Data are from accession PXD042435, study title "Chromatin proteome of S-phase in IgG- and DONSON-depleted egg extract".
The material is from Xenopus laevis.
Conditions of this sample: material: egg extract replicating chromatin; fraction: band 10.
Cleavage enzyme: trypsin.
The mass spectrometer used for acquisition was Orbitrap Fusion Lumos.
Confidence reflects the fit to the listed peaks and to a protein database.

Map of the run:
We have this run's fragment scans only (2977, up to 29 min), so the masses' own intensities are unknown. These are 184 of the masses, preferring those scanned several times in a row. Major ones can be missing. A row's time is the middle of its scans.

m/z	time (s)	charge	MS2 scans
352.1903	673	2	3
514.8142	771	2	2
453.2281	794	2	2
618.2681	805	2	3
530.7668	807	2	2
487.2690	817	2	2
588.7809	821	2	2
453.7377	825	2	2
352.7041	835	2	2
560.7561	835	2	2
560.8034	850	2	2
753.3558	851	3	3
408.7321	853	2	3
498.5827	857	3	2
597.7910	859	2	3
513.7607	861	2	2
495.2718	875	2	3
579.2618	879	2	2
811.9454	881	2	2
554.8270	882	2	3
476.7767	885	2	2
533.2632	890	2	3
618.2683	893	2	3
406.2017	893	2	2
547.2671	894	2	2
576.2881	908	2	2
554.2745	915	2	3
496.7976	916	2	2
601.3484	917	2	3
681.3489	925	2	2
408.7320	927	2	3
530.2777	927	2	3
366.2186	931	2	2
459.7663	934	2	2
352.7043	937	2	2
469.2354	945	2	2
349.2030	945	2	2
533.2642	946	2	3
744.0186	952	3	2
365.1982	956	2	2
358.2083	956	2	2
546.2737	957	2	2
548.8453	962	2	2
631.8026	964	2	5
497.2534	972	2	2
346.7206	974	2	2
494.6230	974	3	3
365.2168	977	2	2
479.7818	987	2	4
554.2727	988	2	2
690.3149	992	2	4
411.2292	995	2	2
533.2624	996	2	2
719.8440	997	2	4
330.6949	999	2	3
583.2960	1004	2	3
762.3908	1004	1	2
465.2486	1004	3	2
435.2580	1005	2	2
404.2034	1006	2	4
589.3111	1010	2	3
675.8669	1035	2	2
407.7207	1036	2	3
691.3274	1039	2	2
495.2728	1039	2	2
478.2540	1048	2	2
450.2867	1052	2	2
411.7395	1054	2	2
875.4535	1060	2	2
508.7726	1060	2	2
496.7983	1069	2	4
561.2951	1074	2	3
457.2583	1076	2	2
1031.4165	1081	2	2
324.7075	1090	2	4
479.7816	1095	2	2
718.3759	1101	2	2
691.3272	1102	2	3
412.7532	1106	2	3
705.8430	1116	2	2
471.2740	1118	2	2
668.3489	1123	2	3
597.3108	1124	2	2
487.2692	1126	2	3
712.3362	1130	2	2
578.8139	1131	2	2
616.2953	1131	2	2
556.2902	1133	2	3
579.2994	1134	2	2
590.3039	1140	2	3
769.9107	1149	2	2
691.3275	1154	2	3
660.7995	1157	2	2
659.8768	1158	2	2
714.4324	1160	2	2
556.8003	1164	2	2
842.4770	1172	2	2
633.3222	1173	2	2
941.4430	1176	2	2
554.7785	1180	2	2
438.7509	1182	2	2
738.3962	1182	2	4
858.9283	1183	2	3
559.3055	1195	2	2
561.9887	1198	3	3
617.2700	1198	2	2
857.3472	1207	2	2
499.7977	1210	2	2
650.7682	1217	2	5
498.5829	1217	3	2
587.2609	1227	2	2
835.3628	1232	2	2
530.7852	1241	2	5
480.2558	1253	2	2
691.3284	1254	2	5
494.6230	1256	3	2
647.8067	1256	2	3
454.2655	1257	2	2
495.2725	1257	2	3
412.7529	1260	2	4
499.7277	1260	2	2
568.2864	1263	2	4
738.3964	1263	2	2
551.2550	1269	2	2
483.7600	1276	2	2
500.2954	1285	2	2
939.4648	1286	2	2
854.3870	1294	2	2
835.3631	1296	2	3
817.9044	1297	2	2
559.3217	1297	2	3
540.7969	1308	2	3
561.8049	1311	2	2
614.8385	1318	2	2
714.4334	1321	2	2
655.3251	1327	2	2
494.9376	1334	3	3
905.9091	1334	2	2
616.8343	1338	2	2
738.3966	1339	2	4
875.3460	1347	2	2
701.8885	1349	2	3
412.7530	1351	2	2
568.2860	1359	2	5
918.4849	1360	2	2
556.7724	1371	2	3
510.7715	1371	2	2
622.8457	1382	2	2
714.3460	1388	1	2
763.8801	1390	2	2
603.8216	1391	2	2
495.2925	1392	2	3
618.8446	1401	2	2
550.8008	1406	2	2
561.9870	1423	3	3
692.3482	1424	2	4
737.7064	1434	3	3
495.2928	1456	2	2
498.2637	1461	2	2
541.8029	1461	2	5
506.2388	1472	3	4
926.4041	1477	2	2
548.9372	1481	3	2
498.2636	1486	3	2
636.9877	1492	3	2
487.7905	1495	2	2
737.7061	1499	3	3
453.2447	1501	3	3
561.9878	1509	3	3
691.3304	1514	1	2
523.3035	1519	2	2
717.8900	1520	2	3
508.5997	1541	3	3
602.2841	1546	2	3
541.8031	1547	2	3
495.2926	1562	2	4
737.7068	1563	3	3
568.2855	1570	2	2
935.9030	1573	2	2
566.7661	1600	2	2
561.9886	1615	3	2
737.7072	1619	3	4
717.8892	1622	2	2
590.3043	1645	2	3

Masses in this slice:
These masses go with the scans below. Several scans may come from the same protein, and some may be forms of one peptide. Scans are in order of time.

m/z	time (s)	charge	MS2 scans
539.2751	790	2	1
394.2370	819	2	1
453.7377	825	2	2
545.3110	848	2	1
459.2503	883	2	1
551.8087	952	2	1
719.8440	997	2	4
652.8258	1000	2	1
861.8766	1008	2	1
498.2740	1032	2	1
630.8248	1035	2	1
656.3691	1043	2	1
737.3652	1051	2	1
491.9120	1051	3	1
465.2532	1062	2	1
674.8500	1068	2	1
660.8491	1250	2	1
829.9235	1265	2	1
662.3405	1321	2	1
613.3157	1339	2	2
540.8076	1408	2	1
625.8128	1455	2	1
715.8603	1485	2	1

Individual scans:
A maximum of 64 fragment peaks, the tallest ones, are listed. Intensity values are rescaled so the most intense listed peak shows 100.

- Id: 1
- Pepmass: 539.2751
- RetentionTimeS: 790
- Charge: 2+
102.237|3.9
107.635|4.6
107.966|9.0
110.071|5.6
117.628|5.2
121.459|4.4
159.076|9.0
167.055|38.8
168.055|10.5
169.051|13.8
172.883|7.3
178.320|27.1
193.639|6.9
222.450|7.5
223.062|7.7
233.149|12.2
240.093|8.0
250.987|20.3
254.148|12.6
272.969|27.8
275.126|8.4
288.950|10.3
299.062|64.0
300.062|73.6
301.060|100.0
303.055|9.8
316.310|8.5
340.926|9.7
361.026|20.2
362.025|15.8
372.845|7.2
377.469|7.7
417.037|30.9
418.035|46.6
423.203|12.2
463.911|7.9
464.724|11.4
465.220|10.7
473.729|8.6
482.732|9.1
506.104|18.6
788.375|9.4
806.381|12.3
Sequence: ASIQHHGNTL
Confidence in the match: high
Fragment annotation: immonium H 110.071; b2 159.076; y2 233.149; b3-H2O 254.148; b8++ 423.203; b9-H2O++ 464.724; b9-NH3++ 465.220; b9++ 473.729; y7-H2O 788.375; y7 806.381

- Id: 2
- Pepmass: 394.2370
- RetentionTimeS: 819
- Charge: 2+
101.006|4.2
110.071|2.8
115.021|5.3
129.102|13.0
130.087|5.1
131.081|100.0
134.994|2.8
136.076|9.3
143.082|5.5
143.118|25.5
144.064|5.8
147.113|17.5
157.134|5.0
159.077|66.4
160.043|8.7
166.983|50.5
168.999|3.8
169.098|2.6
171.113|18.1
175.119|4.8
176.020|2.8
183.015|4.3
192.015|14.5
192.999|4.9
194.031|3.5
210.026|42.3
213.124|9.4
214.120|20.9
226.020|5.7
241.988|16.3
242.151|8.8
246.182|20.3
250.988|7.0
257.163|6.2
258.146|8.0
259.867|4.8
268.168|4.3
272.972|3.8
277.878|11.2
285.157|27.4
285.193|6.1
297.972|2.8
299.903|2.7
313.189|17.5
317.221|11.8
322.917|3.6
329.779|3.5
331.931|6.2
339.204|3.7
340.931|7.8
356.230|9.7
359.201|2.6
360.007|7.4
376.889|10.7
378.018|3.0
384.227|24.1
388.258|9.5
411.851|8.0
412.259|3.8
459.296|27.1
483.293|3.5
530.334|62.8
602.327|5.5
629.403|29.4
Sequence: SAVAAAAVK
Confidence in the match: very high
Fragment annotation: y1-H2O 129.102; y1-NH3 130.087; a2 131.081; AA internal 143.082; AV-CO internal 143.118; y1 147.113; b2 159.077; AV internal 171.113; AAA internal 214.120; AVA internal 242.151; y2 246.182; b3 258.146; AAAA internal 285.157; AVAA internal 313.189; y3 317.221; y4 388.258; y5 459.296; y6 530.334; y7 629.403

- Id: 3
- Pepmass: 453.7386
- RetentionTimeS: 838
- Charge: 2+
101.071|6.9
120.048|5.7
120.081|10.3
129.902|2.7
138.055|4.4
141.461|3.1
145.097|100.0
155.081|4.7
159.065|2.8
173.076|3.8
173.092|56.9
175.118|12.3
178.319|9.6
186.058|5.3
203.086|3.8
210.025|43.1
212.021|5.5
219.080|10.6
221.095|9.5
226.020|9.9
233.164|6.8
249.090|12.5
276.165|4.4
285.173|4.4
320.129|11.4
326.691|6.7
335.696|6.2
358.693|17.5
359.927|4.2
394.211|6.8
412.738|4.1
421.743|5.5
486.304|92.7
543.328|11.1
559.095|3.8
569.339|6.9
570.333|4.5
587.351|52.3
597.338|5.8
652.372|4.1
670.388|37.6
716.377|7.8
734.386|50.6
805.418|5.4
Sequence: TAM(ox)TPLTR
Confidence in the match: very high
Fragment annotation: a2 145.097; b2-H2O 155.081; b2 173.092; y1 175.118; AM(ox) internal 219.080; M(ox)T-CO internal 221.095; M(ox)T internal 249.090; y2 276.165; y5-H2O++ 285.173; b3 320.129; y6-H2O++ 358.693; y7-H2O++ 394.211; y4 486.304; y5-H2O 569.339; y5 587.351; y6-CH4SO 670.388; y6-H2O 716.377; y6 734.386; y7 805.418

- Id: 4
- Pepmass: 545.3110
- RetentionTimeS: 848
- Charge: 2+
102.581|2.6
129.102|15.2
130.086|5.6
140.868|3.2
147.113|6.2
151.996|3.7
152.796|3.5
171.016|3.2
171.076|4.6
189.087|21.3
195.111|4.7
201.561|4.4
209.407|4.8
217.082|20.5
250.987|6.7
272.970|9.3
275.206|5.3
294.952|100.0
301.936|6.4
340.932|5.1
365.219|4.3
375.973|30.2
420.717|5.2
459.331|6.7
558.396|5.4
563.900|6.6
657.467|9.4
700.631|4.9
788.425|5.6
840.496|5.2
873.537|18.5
Sequence: SESEVVAIKK
Confidence in the match: very high
Fragment annotation: y1-H2O 129.102; y1-NH3 130.086; y1 147.113; a2 189.087; b2 217.082; y2 275.206; y4 459.331; y5 558.396; y6 657.467; y8 873.537

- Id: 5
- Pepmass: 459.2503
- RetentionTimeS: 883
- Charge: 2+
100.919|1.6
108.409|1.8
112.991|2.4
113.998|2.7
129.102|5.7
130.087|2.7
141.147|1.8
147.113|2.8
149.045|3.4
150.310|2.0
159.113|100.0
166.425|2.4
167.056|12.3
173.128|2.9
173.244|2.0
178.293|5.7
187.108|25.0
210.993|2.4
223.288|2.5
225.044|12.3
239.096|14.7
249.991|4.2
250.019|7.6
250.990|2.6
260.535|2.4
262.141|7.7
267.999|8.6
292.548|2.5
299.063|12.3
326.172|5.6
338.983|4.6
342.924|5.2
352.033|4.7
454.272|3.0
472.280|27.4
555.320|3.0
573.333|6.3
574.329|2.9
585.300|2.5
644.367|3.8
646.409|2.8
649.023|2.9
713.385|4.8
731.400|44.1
Sequence: SVSATPLDK
Confidence in the match: very high
Fragment annotation: y1-H2O 129.102; y1-NH3 130.087; y1 147.113; a2 159.113; b2 187.108; y2 262.141; PLD internal 326.172; y4-H2O 454.272; y4 472.280; y5-H2O 555.320; y5 573.333; y6 644.367; y7-H2O 713.385; y7 731.400

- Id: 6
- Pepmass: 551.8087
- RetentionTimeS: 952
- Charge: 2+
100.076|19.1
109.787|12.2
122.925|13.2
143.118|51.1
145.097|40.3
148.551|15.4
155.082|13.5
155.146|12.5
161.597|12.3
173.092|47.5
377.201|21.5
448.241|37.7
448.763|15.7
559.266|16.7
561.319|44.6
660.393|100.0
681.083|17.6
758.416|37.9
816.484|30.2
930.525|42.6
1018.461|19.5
Sequence: ATNGVVLATEK
Confidence in the match: very high
Fragment annotation: a2 145.097; b2-H2O 155.082; b2 173.092; y3 377.201; y4 448.241; y5 561.319; y6 660.393; y8 816.484; y9 930.525

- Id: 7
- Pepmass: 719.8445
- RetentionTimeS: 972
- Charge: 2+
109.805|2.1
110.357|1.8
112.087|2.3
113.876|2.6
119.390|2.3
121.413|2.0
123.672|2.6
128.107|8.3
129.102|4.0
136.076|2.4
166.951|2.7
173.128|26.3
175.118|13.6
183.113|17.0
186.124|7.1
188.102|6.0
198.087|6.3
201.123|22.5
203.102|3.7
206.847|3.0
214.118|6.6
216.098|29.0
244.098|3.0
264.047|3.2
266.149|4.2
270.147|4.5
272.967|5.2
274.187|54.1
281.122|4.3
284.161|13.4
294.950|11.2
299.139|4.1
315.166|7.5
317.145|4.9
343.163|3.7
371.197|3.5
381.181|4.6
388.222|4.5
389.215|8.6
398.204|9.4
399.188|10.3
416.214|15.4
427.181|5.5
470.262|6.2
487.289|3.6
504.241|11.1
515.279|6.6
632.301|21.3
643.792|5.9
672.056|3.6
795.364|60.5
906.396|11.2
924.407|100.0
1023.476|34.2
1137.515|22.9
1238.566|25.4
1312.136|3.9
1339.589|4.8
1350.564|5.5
Sequence: VTTNVEYQDDVR
Confidence in the match: very high
Fragment annotation: immonium R-NH3 112.087; immonium Y 136.076; a2 173.128; y1 175.118; b2-H2O 183.113; NV-CO internal 186.124; TN-CO internal 188.102; TN-H2O internal 198.087; b2 201.123; TT internal 203.102; NV internal 214.118; TN internal 216.098; y2 274.187; b3-H2O 284.161; TNV internal 315.166; TTN internal 317.145; NVE internal 343.163; a4 388.222; y3 389.215; b4-H2O 398.204; b4-NH3 399.188; b4 416.214; a5 487.289; y4 504.241; b5 515.279; y5 632.301; y6 795.364; y7-H2O 906.396; y7 924.407; y8 1023.476; y9 1137.515; y10 1238.566

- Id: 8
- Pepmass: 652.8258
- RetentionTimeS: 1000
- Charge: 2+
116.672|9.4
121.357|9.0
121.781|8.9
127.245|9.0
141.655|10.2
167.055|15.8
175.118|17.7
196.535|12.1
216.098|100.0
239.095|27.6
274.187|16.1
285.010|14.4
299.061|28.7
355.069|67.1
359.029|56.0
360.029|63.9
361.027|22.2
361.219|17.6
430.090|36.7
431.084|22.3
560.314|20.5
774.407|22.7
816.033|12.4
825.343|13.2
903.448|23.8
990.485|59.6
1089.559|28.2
Sequence: TNVSEDVAQSVR
Confidence in the match: very high
Fragment annotation: y1 175.118; b2 216.098; y2 274.187; y3 361.219; y5 560.314; y7 774.407; y8 903.448; y9 990.485; y10 1089.559

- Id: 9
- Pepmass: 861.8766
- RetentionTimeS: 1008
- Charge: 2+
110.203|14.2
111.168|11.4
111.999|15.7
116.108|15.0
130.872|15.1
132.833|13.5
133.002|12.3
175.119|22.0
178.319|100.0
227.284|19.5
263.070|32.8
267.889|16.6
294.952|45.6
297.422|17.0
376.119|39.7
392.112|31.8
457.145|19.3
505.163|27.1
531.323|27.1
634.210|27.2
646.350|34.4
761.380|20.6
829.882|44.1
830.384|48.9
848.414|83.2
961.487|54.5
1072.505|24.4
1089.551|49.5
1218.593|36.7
Sequence: (ac)-ADM(ox)EEQLSDDEKVR
Confidence in the match: very high
Fragment annotation: y1 175.119; DM(ox) internal 263.070; b3 376.119; DM(ox)E internal 392.112; b4 505.163; y4 531.323; b5 634.210; y5 646.350; y6 761.380; prec-CH4SO++ 829.882; y7-H2O 830.384; y7 848.414; y8 961.487; y9 1089.551; y10 1218.593

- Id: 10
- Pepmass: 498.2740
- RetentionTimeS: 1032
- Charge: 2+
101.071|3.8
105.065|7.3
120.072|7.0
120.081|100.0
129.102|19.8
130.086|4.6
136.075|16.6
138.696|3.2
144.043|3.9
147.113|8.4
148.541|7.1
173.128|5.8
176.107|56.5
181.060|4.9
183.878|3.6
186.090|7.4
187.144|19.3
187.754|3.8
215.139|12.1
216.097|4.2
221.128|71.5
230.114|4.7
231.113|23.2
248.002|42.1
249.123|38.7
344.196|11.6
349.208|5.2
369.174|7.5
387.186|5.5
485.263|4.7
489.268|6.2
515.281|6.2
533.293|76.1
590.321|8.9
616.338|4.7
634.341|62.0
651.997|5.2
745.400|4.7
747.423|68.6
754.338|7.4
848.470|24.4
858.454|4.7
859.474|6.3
Sequence: FTITPSTTK
Confidence in the match: very high
Fragment annotation: immonium F 120.081; y1-H2O 129.102; y1-NH3 130.086; y1 147.113; TI-CO internal 187.144; TI internal 215.139; a2 221.128; b2-H2O 231.113; b2 249.123; b3-H2O 344.196; y3 349.208; TPST internal 387.186; prec-H2O++ 489.268; y5-H2O 515.281; y5 533.293; y6 634.341; y7 747.423; y8 848.470

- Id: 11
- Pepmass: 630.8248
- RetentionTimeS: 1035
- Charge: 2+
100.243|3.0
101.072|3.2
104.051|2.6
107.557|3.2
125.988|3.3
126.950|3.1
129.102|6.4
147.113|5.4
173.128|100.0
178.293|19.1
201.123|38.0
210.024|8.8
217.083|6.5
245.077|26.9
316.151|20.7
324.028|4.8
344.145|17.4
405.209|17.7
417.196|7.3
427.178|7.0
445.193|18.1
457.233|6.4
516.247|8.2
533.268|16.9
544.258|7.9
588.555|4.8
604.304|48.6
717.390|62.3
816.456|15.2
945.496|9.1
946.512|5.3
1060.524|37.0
Sequence: SIDEVIAQGNSK
Confidence in the match: very high
Fragment annotation: immonium Q 101.072; y1-H2O 129.102; y1 147.113; a2 173.128; b2 201.123; DE-CO internal 217.083; DE internal 245.077; b3 316.151; DEV internal 344.145; y4 405.209; a4 417.196; b4-H2O 427.178; b4 445.193; y5-NH3 516.247; y5 533.268; b5 544.258; y6 604.304; y7 717.390; y8 816.456; y9 945.496; y10 1060.524

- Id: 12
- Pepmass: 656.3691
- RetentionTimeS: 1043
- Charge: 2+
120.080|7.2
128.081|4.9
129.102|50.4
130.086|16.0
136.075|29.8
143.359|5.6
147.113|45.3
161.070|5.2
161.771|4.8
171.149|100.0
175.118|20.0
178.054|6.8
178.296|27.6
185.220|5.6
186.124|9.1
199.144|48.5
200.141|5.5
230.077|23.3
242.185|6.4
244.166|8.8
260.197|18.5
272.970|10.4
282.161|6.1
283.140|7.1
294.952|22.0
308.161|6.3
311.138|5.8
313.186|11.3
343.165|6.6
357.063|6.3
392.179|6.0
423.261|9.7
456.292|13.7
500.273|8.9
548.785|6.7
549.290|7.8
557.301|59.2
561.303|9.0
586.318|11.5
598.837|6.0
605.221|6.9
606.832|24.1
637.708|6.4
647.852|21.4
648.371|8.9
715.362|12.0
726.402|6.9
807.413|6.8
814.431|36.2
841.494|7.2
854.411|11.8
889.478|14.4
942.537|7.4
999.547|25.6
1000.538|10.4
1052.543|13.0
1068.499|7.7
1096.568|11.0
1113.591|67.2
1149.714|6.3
Sequence: VVNGKVEYYLK
Confidence in the match: very high
Fragment annotation: y1-H2O 129.102; y1-NH3 130.086; immonium Y 136.075; y1 147.113; a2 171.149; GK internal 186.124; b2 199.144; y2-H2O 242.185; y2 260.197; b3 313.186; VEY internal 392.179; y3 423.261; y8++ 500.273; y9-NH3++ 548.785; y9-NH3++ iso1 549.290; y9++ 557.301; y4 586.318; y10++ 606.832; prec-NH3++ 647.852; y5 715.362; b7 726.402; y6 814.431; b8 889.478; y7 942.537; y8 999.547; b9 1052.543; y9-NH3 1096.568; y9 1113.591

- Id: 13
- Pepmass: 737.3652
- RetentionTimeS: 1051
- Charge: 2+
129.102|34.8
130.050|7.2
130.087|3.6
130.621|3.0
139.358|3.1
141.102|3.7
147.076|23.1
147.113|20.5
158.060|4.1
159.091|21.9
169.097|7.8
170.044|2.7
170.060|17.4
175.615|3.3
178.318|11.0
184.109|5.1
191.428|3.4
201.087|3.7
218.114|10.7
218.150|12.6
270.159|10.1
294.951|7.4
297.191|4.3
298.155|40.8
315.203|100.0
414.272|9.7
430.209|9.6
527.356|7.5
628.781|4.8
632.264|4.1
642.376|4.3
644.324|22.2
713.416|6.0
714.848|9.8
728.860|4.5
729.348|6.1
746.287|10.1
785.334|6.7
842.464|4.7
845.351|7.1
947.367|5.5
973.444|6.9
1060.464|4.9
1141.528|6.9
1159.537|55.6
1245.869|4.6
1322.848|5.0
Sequence: WKDSDEADLVPAK
Confidence in the match: very high
Fragment annotation: y1-H2O 129.102; y1-NH3 130.087; PA-CO internal 141.102; y1 147.113; immonium W 159.091; PA internal 169.097; EA internal 201.087; y2 218.150; y3-H2O 297.191; b2-NH3 298.155; y3 315.203; y4 414.272; b3 430.209; y5 527.356; b11++ 628.781; b5 632.264; y6 642.376; y12++ 644.324; y7 713.416; prec-NH3++ 728.860; y8 842.464; b8 947.367; b9 1060.464; b10-H2O 1141.528; b10 1159.537

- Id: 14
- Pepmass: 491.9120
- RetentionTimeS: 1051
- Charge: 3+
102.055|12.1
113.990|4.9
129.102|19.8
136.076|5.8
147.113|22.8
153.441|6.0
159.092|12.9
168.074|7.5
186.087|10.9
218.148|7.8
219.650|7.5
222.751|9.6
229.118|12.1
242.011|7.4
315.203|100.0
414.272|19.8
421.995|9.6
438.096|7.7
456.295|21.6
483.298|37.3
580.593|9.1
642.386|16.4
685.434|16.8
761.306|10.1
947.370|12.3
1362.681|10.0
Same neutral mass as scan 13, in a different charge state and at about the same time. Recurring here: that scan's b8, y1, y2, y3, y4 and y6.
Sequence: WKDSDEADLVPAK
Confidence in the match: very high
Fragment annotation: immonium E 102.055; y1-H2O 129.102; y1 147.113; immonium W 159.092; y2 218.148; DL internal 229.118; y3 315.203; y4 414.272; y6 642.386; b6 761.306; b8 947.370

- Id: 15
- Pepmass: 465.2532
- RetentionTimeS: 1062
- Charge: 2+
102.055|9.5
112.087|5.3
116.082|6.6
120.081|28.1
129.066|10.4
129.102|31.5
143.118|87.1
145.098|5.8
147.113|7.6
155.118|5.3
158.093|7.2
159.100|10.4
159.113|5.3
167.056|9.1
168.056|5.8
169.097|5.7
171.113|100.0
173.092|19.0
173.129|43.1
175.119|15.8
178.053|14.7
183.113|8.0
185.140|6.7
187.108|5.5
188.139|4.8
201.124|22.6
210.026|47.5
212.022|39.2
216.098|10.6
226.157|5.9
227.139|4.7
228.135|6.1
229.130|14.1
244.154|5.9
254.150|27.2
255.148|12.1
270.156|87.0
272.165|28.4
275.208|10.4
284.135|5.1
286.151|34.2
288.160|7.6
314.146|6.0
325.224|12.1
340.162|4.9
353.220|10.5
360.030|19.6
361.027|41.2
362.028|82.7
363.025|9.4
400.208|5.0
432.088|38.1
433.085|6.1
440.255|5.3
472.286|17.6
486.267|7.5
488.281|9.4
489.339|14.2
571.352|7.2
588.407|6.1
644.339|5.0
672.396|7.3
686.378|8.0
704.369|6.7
Sequence: unidentified

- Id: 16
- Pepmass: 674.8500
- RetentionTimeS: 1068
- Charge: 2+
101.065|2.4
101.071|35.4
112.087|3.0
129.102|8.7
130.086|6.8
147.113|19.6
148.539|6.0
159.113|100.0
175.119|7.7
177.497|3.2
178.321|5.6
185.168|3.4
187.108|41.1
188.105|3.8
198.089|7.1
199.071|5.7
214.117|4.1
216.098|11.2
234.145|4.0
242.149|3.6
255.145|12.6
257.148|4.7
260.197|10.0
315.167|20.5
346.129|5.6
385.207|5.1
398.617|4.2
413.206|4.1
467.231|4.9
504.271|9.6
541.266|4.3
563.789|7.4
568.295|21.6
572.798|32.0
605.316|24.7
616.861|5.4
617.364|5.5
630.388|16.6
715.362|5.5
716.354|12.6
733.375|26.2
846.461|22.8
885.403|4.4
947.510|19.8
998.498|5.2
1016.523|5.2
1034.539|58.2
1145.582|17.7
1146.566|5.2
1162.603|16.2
Sequence: SVQSTLQTDEIK
Confidence in the match: very high
Fragment annotation: immonium Q 101.071; y1-H2O 129.102; y1-NH3 130.086; y1 147.113; a2 159.113; b2 187.108; QS-CO internal 188.105; QS-H2O internal 198.089; QS internal 216.098; LQ internal 242.149; y2 260.197; b3 315.167; y4 504.271; y10-H2O++ 572.798; y5 605.316; y6-H2O 715.362; y6-NH3 716.354; y6 733.375; y7 846.461; y8 947.510; y9-H2O 1016.523; y9 1034.539; y10-NH3 1145.582; y10 1162.603

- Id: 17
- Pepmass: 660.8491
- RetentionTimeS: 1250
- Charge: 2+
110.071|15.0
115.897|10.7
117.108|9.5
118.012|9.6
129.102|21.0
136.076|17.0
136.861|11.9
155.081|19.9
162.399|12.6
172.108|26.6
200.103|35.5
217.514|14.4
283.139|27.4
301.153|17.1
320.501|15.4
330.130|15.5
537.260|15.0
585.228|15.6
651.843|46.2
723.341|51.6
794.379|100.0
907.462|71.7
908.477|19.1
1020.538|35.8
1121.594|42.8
Sequence: QATLLASNEAFR
Confidence in the match: high
Fragment annotation: a2 172.108; b2 200.103; b3-H2O 283.139; b3 301.153; prec-H2O++ 651.843; y6 723.341; y7 794.379; y8 907.462; y9 1020.538; y10 1121.594

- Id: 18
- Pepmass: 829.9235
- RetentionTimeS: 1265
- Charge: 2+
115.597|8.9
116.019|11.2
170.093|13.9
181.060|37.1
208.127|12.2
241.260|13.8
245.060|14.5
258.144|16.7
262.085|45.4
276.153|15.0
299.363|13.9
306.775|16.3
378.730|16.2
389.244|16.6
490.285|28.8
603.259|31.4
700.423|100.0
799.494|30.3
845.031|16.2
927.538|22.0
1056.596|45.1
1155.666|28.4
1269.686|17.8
Sequence: NM(ox)QNVEQVPLTLEK
Confidence in the match: very high
Fragment annotation: b2-NH3 245.060; y2-H2O 258.144; b2 262.085; y2 276.153; y3 389.244; y4 490.285; b5 603.259; y6 700.423; y7 799.494; y8 927.538; y9 1056.596; y10 1155.666; y11 1269.686

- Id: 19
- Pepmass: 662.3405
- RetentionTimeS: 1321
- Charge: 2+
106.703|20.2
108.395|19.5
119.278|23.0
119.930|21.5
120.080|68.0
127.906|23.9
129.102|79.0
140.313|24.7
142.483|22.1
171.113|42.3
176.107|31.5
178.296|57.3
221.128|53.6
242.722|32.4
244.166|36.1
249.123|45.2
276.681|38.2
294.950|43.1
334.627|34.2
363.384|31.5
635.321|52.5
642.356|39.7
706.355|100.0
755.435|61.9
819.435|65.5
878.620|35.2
Sequence: FTANALALAM(ox)ER
Confidence in the match: high
Fragment annotation: immonium F 120.080; a2 221.128; b2 249.123; y5 635.321; y6-CH4SO 642.356; y6 706.355; y7 819.435

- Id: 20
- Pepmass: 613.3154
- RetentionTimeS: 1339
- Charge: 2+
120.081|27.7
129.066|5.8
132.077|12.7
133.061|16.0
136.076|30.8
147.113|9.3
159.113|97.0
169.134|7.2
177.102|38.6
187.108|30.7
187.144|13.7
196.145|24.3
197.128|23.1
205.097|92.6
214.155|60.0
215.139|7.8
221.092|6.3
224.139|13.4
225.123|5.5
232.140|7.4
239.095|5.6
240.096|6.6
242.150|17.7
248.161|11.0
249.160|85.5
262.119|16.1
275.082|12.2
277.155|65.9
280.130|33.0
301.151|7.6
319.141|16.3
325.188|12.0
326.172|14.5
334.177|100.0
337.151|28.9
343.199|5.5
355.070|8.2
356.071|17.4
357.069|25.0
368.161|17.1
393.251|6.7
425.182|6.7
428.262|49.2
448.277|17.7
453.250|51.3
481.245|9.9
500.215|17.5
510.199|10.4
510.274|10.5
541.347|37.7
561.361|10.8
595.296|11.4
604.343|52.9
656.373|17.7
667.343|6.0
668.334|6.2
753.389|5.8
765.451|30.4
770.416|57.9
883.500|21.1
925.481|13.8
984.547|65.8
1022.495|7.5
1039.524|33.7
Sequence: SVNC(cam)GFLSLTK
Confidence in the match: very high
Fragment annotation: immonium F 120.081; y1 147.113; a2 159.113; b2 187.108; y2 248.161; b3 301.151; y4 448.277; y5 561.361; y7 765.451; y8 925.481; y9-NH3 1022.495; y9 1039.524

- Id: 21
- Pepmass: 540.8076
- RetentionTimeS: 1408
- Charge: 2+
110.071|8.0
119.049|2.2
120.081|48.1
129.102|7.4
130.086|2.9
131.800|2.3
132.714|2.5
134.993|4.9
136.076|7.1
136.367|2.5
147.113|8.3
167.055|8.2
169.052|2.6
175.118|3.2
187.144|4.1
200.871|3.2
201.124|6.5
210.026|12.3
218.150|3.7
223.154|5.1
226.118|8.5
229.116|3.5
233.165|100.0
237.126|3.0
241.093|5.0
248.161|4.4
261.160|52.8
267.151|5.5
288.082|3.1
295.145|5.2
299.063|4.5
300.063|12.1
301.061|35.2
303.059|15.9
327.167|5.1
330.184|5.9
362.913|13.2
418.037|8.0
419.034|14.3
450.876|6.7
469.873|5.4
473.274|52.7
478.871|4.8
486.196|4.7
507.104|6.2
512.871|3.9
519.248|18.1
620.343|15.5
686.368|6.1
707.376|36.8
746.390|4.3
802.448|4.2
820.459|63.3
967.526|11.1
Sequence: LFLSFPQTK
Confidence in the match: very high
Fragment annotation: immonium F 120.081; y1-H2O 129.102; y1-NH3 130.086; y1 147.113; LS internal 201.124; PQ internal 226.118; a2 233.165; y2 248.161; b2 261.160; PQT internal 327.167; y4 473.274; y5 620.343; y6 707.376; y7-H2O 802.448; y7 820.459; y8 967.526

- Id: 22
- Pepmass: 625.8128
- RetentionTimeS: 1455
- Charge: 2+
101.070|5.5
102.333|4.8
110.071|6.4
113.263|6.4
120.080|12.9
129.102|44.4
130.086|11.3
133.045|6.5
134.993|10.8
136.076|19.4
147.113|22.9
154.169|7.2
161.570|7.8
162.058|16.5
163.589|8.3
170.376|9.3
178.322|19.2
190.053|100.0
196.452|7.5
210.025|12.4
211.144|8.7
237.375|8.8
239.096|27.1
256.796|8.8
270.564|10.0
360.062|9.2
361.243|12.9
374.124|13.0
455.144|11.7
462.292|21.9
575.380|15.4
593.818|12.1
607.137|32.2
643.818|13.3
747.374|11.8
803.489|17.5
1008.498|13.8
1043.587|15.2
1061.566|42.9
Sequence: (ac)-M(ox)EEDILTTLK
Confidence in the match: very high
Fragment annotation: y1-H2O 129.102; y1-NH3 130.086; y1 147.113; a1 162.058; b1 190.053; y3 361.243; y4 462.292; y5 575.380; y7 803.489; y9 1061.566

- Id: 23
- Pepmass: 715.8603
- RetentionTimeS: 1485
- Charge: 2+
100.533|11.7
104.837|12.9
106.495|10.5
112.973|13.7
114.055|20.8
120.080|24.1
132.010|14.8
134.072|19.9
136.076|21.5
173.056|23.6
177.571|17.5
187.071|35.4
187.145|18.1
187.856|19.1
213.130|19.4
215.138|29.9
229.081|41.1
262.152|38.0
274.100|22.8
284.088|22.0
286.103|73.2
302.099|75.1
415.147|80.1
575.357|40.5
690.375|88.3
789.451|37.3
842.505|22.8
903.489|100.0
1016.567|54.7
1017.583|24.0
Sequence: (ac)-ADGELNVDSLISR
Confidence in the match: very high
Fragment annotation: b1 114.055; DG internal 173.056; GE internal 187.071; b2 229.081; y2 262.152; DGE-H2O internal 284.088; b3 286.103; DGE internal 302.099; b4 415.147; y5 575.357; y6 690.375; y7 789.451; y8 903.489; y9 1016.567

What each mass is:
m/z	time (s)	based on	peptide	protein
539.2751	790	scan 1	ASIQHHGNTL	cdca9
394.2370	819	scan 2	SAVAAAAVK	cdca9
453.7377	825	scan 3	TAM(ox)TPLTR	cdca9
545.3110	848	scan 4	SESEVVAIKK	Endoplasmic reticulum transmembrane protein (A0A974H5D2)
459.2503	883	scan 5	SVSATPLDK	cdca9
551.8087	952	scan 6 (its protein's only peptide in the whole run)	ATNGVVLATEK	psma2 (rests on one peptide)
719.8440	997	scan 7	VTTNVEYQDDVR	cdca9
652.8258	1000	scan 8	TNVSEDVAQSVR	tpi1.L
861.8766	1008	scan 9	(ac)-ADM(ox)EEQLSDDEKVR	capza2.S
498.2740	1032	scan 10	FTITPSTTK	capza2.S
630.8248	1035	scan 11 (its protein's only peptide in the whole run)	SIDEVIAQGNSK	rplp2.S (rests on one peptide)
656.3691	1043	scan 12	VVNGKVEYYLK	cbx3.L
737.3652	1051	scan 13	WKDSDEADLVPAK	cbx3.L
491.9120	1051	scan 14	WKDSDEADLVPAK	cbx3.L
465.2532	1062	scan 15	no label	-
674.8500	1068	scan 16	SVQSTLQTDEIK	erlin2-a
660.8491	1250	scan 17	QATLLASNEAFR	Endoplasmic reticulum transmembrane protein (A0A974H5D2)
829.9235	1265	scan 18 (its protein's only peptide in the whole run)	NM(ox)QNVEQVPLTLEK	Proteasome subunit beta (A0A8J1KR27) (rests on one peptide)
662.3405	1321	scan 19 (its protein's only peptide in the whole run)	FTANALALAM(ox)ER	psmb6.S (rests on one peptide)
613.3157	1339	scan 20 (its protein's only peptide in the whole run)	SVNC(cam)GFLSLTK	birc5.1-b (rests on one peptide)
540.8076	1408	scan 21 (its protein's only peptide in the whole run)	LFLSFPQTK	Globin domain-containing protein (A0A974BV83) (rests on one peptide)
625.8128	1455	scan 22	(ac)-M(ox)EEDILTTLK	RAB18
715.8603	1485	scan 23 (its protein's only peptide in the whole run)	(ac)-ADGELNVDSLISR	ppp1cb (rests on one peptide)

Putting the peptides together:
- Scans 1, 2, 3, 5 and 7: 5 peptides of Borealin-2 (cdca9, Q4V7H8). These scans cover residues 100-108, 131-142, 181-189, 210-217 and 287-296 of its 296 residues.
- Scans 4 and 17: 2 peptides of Endoplasmic reticulum transmembrane protein (XELAEV_18041734mg, A0A974H5D2). These scans cover residues 125-136 and 203-212 of its 263 residues.
- Scans 9 and 10: 2 peptides of F-actin-capping protein subunit alpha (capza2.S, A0A974DAF0). These scans cover residues 14-27 and 191-199 of its 298 residues.
- Scans 12, 13 and 14: 2 peptides of Chromobox 3 L homeolog isoform X1 (cbx3.L, A0A8J0VMP3). These scans cover residues 37-47 and 140-152 of its 181 residues.